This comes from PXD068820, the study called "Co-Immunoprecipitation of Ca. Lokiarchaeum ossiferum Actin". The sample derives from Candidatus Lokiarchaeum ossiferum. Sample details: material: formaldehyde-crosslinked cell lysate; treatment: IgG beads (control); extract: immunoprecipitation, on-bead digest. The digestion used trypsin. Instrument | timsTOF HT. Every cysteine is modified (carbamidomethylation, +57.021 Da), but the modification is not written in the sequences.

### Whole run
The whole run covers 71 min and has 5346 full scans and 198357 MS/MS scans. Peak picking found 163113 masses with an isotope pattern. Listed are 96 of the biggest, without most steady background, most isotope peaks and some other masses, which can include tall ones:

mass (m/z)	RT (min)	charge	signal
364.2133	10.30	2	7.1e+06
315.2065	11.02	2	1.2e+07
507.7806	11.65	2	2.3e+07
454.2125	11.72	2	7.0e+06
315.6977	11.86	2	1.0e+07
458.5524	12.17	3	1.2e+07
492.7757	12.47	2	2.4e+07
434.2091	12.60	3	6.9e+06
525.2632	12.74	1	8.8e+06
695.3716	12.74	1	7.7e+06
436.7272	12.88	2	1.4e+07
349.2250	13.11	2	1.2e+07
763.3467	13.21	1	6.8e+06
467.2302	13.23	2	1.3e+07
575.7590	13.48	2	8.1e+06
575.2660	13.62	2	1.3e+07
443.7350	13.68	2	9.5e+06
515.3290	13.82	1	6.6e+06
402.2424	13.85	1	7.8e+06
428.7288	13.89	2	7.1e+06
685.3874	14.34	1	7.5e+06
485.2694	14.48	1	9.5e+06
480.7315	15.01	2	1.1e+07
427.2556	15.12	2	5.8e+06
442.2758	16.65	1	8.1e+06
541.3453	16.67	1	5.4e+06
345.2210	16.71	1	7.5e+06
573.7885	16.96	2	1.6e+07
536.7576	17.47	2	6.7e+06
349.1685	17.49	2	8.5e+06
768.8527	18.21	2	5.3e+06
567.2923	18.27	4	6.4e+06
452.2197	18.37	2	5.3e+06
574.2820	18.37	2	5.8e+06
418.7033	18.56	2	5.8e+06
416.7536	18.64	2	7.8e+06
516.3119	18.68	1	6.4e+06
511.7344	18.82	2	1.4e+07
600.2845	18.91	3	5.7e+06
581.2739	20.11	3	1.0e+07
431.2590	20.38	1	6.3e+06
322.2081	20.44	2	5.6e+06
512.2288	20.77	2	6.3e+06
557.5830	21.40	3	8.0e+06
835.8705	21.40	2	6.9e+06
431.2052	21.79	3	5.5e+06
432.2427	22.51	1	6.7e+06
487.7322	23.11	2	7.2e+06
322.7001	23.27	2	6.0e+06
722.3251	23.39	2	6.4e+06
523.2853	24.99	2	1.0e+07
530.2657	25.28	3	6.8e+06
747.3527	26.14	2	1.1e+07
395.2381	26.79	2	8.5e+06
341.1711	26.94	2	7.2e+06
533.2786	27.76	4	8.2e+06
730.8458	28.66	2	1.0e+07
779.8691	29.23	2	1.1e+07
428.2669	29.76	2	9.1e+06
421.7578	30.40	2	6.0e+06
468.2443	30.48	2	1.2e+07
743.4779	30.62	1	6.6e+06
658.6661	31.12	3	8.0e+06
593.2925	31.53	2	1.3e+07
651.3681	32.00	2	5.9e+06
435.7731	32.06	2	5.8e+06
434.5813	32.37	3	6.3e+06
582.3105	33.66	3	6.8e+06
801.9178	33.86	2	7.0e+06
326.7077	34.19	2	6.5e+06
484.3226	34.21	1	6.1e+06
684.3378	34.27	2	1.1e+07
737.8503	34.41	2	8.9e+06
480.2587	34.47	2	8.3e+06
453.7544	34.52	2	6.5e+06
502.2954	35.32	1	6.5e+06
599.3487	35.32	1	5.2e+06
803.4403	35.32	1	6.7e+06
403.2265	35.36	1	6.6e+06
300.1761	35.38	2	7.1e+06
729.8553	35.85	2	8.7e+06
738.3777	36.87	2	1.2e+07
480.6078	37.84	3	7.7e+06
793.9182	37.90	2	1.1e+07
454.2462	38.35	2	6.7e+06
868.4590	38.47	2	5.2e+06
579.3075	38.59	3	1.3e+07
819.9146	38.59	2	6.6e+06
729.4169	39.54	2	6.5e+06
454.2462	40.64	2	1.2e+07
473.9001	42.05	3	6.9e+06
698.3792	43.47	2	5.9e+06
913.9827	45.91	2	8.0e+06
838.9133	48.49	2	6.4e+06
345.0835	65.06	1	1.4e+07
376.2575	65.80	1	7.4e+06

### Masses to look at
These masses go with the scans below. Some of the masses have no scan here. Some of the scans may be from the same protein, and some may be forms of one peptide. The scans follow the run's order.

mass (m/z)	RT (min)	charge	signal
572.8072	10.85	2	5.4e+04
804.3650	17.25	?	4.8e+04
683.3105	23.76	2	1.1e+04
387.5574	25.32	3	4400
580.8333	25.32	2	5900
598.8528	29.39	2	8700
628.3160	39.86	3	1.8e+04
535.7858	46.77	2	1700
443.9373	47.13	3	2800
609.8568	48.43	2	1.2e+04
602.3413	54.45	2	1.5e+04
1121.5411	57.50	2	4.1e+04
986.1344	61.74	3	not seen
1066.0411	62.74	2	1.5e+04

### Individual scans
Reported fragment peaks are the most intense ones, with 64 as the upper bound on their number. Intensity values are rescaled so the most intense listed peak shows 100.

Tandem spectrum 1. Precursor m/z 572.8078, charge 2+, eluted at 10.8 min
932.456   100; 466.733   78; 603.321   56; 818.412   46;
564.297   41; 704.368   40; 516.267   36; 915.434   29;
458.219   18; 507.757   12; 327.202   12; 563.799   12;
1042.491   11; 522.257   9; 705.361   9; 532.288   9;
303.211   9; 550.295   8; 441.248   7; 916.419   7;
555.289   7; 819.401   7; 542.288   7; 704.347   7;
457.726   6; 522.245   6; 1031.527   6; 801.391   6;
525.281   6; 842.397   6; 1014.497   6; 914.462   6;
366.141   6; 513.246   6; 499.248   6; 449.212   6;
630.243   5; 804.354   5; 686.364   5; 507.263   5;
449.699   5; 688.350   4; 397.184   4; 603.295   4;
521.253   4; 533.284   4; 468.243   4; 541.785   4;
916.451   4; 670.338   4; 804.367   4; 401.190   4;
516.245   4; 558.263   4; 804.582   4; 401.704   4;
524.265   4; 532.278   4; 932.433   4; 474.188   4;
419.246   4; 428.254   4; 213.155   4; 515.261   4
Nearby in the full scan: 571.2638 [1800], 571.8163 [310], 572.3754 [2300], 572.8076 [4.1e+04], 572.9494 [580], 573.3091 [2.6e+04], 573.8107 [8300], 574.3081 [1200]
Candidate: VINNKGWGEK (0.30); or IVNNKGWGEK (0.15); or something else (0.55)
The peaks leave doubt about the order of one residue pair.
Protein: Peptidase C45 hydrolase domain-containing protein (NEF87_004202, A0ABY6I010), if the peptide is right
Peak assignments (first sequence): {"932.456": "y8", "466.733": "y8++", "818.412": "y7", "564.297": "precursor-NH3++", "704.368": "y6", "915.434": "y8-NH3", "458.219": "y8-NH3++", "327.202": "b3", "563.799": "precursor-H2O++", "441.248": "b4", "457.726": "y8-H2O++", "801.391": "y7-NH3", "686.364": "y6-H2O", "558.263": "y5-H2O"}

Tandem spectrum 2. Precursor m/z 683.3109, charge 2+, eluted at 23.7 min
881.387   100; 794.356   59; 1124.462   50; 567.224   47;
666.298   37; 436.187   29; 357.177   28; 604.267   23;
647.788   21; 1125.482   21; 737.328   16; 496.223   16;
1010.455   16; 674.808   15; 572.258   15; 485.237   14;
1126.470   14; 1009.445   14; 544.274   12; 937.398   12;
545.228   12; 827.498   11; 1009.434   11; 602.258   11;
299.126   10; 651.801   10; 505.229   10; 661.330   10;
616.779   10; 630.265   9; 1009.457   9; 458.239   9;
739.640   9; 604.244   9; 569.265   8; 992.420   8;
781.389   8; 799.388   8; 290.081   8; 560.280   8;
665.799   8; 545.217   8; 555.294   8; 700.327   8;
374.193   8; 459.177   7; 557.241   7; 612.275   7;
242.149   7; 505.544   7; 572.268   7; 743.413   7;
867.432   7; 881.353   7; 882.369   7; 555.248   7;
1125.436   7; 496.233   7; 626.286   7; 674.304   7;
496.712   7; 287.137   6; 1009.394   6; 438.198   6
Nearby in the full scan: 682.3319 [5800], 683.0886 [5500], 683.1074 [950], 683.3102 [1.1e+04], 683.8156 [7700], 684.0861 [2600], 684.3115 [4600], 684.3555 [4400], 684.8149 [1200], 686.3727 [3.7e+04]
Candidate: AAVDQSGAVMCEK (0.99)
Protein: Acetate--CoA ligase [ADP-forming] II subunit alpha (NEF87_005013, A0ABY6HYW5)
Peak assignments: {"881.387": "y8", "794.356": "y7", "1124.462": "y10", "567.224": "y4", "666.298": "y5", "436.187": "y3", "357.177": "b4", "647.788": "y12++", "737.328": "y6", "496.223": "y9-H2O++", "1010.455": "y9 iso1", "674.808": "precursor-NH3++", "485.237": "b5", "1009.445": "y9", "544.274": "a6", "505.229": "y9++", "992.420": "y9-NH3", "781.389": "b9-H2O", "799.388": "b9", "290.081": "int(CE)", "700.327": "b8", "612.275": "y11++", "242.149": "b3", "572.268": "b6", "555.248": "b6-NH3", "674.304": "precursor-H2O++", "496.712": "y9-NH3++"}

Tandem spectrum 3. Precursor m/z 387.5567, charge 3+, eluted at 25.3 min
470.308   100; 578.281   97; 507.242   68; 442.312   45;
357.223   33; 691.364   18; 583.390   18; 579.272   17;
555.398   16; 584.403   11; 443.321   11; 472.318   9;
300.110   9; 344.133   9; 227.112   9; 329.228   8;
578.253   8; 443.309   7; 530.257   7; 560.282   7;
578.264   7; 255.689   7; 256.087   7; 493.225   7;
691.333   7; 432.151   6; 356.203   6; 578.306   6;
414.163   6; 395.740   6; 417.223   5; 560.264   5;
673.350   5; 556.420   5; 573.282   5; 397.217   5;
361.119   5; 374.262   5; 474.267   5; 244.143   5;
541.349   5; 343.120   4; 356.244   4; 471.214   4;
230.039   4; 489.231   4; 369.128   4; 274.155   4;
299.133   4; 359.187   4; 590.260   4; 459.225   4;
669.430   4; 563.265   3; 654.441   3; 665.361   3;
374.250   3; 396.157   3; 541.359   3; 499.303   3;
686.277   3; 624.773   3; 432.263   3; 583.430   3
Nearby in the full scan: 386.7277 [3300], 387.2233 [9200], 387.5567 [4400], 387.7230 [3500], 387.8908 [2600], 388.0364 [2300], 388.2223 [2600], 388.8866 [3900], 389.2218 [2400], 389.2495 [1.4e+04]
Candidate: SRIIITDSQK (0.90)
Protein: DNA mismatch repair proteins mutS family domain-containing protein (NEF87_004671, A0ABY6HXY5)
Peak assignments: {"470.308": "b4", "578.281": "y5", "442.312": "a4", "357.223": "b3", "691.364": "y6", "583.390": "b5", "555.398": "a5", "227.112": "b2-NH3", "329.228": "a3", "560.264": "y5-H2O", "673.350": "y6-H2O", "244.143": "b2", "459.225": "y4-H2O"}

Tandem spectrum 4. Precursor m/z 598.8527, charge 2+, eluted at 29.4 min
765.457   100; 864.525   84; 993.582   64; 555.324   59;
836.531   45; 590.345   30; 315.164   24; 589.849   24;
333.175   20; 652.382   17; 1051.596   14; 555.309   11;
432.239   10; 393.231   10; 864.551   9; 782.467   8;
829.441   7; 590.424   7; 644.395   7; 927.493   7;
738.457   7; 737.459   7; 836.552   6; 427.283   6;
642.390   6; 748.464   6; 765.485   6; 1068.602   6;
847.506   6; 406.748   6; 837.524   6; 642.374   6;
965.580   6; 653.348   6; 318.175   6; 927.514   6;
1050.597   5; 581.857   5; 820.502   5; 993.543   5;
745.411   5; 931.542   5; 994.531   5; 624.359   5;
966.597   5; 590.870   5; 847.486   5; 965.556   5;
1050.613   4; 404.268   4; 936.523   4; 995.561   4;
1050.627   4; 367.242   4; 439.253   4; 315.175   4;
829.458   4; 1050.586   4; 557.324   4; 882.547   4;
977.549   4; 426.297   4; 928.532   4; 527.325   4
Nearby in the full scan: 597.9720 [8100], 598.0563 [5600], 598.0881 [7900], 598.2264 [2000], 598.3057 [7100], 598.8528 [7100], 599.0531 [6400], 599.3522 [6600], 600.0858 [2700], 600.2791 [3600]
Candidate: RLVGEPLVEGK (0.99)
Protein: threonine--tRNA ligase (NEF87_001418, A0ABY6HNP2)
Peak assignments: {"765.457": "b7", "864.525": "b8", "993.582": "b9", "555.324": "b5", "836.531": "a8", "590.345": "precursor-NH3++", "315.164": "y3-H2O", "589.849": "precursor-H2O++", "333.175": "y3", "652.382": "b6", "432.239": "y4", "642.390": "y6", "847.506": "b8-NH3", "965.580": "a9", "318.175": "b6-NH3++", "927.514": "y9", "1050.597": "b10", "624.359": "y6-H2O", "439.253": "int(EPLV)", "527.325": "y5-H2O"}

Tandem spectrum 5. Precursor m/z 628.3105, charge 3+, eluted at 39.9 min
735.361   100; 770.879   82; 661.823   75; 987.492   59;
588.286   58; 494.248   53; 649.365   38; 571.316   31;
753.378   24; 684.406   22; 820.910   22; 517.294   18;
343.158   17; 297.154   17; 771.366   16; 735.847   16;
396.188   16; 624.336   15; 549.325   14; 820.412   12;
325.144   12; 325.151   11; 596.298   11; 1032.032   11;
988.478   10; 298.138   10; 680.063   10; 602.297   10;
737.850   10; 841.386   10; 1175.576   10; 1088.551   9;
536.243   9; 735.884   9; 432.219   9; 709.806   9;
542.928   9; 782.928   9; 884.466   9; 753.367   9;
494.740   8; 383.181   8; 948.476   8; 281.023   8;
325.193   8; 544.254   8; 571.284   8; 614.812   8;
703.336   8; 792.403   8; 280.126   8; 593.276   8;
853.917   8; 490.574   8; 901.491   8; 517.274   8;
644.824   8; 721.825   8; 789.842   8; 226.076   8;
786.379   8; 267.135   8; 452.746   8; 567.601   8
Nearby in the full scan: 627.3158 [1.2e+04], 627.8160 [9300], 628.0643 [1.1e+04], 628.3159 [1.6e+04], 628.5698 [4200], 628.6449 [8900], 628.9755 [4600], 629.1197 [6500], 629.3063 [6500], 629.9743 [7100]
Candidate: ENVAFFSTPHEAAYATK (0.99)
Protein: Acetate--CoA ligase [ADP-forming] II subunit alpha (NEF87_005013, A0ABY6HYW5)
Peak assignments: {"735.361": "y13++", "770.879": "y14++", "661.823": "y12++", "987.492": "y9", "588.286": "y11++", "494.248": "y9++", "753.378": "y7", "820.910": "y15++ iso1", "343.158": "b3", "396.188": "b4-H2O", "624.336": "y6", "820.412": "y15++", "325.151": "b3-H2O", "1175.576": "y11", "1088.551": "y10"}

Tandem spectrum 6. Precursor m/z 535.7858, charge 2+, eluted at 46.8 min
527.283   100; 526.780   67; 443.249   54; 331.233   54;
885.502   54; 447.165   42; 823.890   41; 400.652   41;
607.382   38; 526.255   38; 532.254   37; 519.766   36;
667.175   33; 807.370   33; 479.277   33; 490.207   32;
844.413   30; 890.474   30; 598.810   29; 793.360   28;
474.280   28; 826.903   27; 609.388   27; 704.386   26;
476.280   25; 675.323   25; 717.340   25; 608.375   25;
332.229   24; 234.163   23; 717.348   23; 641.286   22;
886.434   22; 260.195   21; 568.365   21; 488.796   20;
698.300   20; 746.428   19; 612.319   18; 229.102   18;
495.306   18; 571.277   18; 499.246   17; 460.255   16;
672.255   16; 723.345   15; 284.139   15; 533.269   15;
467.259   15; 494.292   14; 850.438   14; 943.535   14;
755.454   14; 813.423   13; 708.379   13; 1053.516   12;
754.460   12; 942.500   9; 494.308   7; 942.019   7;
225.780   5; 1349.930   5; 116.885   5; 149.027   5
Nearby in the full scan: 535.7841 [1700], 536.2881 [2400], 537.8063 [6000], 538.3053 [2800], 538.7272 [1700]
Candidate: QGMFIYAIK (0.90)
Protein: Fibrillarin-like rRNA/tRNA 2'-O-methyltransferase (flpA, A0ABY6HRB8)
Peak assignments: {"527.283": "precursor-NH3++", "526.780": "precursor-H2O++", "443.249": "y7++", "331.233": "y3", "885.502": "y7", "447.165": "b4-NH3", "607.382": "y5", "793.360": "b7-H2O", "260.195": "y2", "494.292": "y4", "754.460": "y6", "942.500": "y8"}

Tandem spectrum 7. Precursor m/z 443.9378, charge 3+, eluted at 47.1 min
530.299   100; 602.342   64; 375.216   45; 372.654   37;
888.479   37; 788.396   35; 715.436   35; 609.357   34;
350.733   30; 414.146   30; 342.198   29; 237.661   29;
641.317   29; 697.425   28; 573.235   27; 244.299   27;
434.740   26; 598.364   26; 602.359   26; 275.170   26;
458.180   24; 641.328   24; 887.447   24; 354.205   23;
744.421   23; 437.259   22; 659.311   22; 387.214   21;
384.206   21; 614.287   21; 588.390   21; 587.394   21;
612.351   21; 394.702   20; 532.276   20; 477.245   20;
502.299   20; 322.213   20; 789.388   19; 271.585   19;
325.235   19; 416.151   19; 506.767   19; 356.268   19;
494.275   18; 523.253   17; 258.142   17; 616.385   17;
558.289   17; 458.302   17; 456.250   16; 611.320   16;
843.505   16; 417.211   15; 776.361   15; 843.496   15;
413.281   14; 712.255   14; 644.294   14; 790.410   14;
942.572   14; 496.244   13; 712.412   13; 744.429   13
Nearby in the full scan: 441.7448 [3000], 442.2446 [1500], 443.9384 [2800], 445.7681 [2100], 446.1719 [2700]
Candidate: LKPYLIDLVQK (0.90)
Protein: Acetate--CoA ligase [ADP-forming] II subunit alpha (NEF87_005013, A0ABY6HYW5)
Peak assignments: {"715.436": "y6", "697.425": "y6-H2O", "598.364": "b5-NH3", "602.359": "y5", "275.170": "y2", "502.299": "b4", "322.213": "b3-NH3", "258.142": "y2-NH3", "843.496": "b7"}

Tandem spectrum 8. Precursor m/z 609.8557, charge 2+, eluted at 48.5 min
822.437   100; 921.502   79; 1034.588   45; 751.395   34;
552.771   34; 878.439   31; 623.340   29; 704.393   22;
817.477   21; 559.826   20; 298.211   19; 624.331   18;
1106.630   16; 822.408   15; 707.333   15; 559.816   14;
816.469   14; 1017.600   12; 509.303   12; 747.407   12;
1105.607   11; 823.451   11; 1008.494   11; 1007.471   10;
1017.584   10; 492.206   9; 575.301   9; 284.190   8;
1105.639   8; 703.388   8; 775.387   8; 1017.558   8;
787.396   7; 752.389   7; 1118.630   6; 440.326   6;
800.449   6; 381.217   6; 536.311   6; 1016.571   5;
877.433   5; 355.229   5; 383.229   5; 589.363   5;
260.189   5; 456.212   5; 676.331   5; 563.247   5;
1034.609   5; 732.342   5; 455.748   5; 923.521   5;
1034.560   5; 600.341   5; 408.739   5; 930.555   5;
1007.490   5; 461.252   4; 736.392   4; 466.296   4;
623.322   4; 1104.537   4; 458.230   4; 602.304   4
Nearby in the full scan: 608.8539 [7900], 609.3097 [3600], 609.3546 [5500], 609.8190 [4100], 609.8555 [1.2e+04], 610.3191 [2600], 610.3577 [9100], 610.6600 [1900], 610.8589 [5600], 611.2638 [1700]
Candidate: IALVAQSFEIK (0.99)
Protein: Thermosome subunit alpha (NEF87_004053, A0ABY6HW68)
Peak assignments: {"822.437": "y7", "921.502": "y8", "1034.588": "y9", "751.395": "y6", "623.340": "y5", "298.211": "b3", "492.206": "int(QSFE)", "1105.639": "y10", "1017.558": "y9-NH3", "536.311": "y4", "1016.571": "y9-H2O", "461.252": "y8++"}

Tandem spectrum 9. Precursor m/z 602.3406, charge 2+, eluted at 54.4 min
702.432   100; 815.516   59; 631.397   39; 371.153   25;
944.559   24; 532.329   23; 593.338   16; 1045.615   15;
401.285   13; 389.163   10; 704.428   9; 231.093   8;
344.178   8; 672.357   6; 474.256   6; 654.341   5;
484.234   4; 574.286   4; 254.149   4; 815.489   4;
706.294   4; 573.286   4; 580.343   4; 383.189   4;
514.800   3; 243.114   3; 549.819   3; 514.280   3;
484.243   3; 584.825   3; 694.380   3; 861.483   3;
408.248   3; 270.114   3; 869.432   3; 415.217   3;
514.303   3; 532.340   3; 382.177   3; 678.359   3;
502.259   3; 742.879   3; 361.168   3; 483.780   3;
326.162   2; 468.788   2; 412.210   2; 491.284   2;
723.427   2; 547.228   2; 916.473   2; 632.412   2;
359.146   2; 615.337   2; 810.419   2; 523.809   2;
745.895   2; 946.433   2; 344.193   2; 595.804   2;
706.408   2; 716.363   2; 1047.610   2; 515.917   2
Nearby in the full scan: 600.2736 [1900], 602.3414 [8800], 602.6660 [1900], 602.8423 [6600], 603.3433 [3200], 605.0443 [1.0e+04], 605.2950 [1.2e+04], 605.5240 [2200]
Candidate: SATELAVMILR (0.99)
Protein: Thermosome subunit alpha (NEF87_004053, A0ABY6HW68)
Peak assignments: {"702.432": "y6", "815.516": "y7", "631.397": "y5", "371.153": "b4-H2O", "944.559": "y8", "532.329": "y4", "593.338": "precursor-H2O++", "1045.615": "y9", "401.285": "y3", "389.163": "b4", "672.357": "b7", "474.256": "a5", "654.341": "b7-H2O", "573.286": "b6", "514.800": "y9-NH3++", "549.819": "y10-H2O++", "484.243": "b5-H2O", "415.217": "int(ATEL)", "514.303": "y9-H2O++", "502.259": "b5", "916.473": "b9"}

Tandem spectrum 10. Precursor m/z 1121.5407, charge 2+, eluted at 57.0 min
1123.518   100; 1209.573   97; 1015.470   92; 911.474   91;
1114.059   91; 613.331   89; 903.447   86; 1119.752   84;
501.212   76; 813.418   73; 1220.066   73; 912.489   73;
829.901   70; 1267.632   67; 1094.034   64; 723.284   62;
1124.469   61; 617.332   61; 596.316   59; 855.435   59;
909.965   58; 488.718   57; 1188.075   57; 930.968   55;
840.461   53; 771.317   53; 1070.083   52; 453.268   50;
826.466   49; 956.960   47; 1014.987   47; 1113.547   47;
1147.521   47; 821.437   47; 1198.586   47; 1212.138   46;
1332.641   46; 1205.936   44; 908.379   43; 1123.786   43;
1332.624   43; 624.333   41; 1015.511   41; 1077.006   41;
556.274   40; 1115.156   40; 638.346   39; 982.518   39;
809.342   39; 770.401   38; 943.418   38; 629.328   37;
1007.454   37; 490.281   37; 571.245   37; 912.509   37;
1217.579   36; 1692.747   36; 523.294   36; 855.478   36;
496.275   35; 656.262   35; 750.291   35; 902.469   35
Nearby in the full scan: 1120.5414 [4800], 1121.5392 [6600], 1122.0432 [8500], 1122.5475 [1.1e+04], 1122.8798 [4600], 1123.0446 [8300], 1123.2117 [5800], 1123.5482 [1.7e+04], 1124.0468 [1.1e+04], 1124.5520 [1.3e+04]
Candidate: VNPLDMIAGANEDTYYQVTK (0.90)
Protein: Acetate--CoA ligase [ADP-forming] II subunit alpha (NEF87_005013, A0ABY6HYW5)
Peak assignments: {"911.474": "b9", "1014.987": "y18++", "638.346": "y5", "982.518": "b10", "902.469": "y7"}

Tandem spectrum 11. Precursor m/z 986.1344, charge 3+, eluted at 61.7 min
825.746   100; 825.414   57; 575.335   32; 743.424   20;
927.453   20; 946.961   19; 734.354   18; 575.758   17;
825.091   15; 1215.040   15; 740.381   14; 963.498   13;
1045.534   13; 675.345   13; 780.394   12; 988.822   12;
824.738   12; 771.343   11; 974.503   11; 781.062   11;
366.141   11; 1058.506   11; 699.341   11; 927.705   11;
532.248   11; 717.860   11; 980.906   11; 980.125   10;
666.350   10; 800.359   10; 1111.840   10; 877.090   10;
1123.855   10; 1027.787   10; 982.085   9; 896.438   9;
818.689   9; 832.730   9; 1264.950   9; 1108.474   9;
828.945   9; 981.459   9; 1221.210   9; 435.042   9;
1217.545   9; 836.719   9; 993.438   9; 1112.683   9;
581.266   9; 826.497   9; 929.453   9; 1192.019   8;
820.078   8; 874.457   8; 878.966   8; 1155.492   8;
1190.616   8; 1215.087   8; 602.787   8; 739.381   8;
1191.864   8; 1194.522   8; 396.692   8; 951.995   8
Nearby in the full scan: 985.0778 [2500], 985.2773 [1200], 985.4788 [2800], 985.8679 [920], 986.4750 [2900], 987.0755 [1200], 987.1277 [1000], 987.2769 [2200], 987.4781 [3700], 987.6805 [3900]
Candidate: TLFDELNIKVDEMEGASCCPAPGVFR at M+1 (0.60); or something else (0.40)
Protein: H(2):CoB-CoM heterodisulfide,ferredoxin reductase subunit B (NEF87_002031, A0ABY6HQG5), if the peptide is right
Peak assignments: {"575.335": "y5", "743.424": "y7", "946.961": "b17++", "575.758": "y10++", "532.248": "y9++", "980.125": "precursor-NH3+++", "929.453": "b8-NH3"}

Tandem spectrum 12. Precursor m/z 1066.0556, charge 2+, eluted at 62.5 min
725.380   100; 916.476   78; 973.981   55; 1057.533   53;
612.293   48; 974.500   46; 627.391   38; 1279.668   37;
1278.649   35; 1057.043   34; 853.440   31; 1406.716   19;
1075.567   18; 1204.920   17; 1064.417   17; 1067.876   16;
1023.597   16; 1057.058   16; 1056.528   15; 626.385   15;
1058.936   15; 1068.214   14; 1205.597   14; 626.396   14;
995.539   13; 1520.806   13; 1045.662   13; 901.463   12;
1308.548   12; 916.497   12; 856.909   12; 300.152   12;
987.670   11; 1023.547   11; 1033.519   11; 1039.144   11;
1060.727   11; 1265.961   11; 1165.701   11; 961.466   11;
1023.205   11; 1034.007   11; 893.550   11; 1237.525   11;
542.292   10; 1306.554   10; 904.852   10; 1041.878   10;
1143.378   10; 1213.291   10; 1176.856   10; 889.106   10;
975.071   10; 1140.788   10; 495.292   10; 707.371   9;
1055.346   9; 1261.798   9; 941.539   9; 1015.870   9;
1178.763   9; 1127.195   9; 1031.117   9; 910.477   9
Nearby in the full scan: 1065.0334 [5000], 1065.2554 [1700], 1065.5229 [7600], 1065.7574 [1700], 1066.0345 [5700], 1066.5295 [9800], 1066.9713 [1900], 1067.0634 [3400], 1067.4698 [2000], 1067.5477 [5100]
Candidate: IADPSQIQGFLDQEESILK (0.90)
Protein: Thermosome subunit alpha (NEF87_004053, A0ABY6HW68)
Peak assignments: {"725.380": "b7", "916.476": "y16++", "973.981": "y17++", "1057.533": "b10", "612.293": "b6", "1278.649": "y11", "1057.043": "precursor-H2O++", "853.440": "b8", "1406.716": "y12", "300.152": "b3", "961.466": "y8", "707.371": "b7-H2O", "910.477": "b9"}

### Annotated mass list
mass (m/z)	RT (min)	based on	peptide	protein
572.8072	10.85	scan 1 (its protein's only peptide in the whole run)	VINNKGWGEK (only a guess)	Peptidase C45 hydrolase domain-containing protein (A0ABY6I010), if the peptide is right (rests on one peptide)
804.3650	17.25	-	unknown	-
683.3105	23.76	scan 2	AAVDQSGAVMCEK	Acetate--CoA ligase [ADP-forming] II subunit alpha (A0ABY6HYW5)
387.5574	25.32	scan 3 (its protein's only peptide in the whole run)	SRIIITDSQK	DNA mismatch repair proteins mutS family domain-containing protein (A0ABY6HXY5) (rests on one peptide)
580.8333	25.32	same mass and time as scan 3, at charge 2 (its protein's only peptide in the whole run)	SRIIITDSQK	DNA mismatch repair proteins mutS family domain-containing protein (A0ABY6HXY5) (rests on one peptide)
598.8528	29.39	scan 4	RLVGEPLVEGK	threonine--tRNA ligase (A0ABY6HNP2)
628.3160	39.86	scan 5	ENVAFFSTPHEAAYATK	Acetate--CoA ligase [ADP-forming] II subunit alpha (A0ABY6HYW5)
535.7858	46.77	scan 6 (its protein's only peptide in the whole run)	QGMFIYAIK	flpA (rests on one peptide)
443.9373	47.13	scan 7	LKPYLIDLVQK	Acetate--CoA ligase [ADP-forming] II subunit alpha (A0ABY6HYW5)
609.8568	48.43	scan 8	IALVAQSFEIK	Thermosome subunit alpha (A0ABY6HW68)
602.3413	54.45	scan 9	SATELAVMILR	Thermosome subunit alpha (A0ABY6HW68)
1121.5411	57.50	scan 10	VNPLDMIAGANEDTYYQVTK	Acetate--CoA ligase [ADP-forming] II subunit alpha (A0ABY6HYW5)
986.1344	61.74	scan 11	TLFDELNIKVDEMEGASCCPAPGVFR at M+1 (uncertain)	H(2):CoB-CoM heterodisulfide,ferredoxin reductase subunit B (A0ABY6HQG5), if the peptide is right
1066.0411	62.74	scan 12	IADPSQIQGFLDQEESILK	Thermosome subunit alpha (A0ABY6HW68)

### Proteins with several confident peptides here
- Scans 2, 5, 7 and 10: 4 peptides of Acetate--CoA ligase [ADP-forming] II subunit alpha (NEF87_005013, A0ABY6HYW5). These scans cover residues 265-277, 334-364 and 429-445 of its 456 residues.
- Scans 8, 9 and 12: 3 peptides of Thermosome subunit alpha (NEF87_004053, A0ABY6HW68). These scans cover residues 236-246, 256-274 and 505-515 of its 545 residues.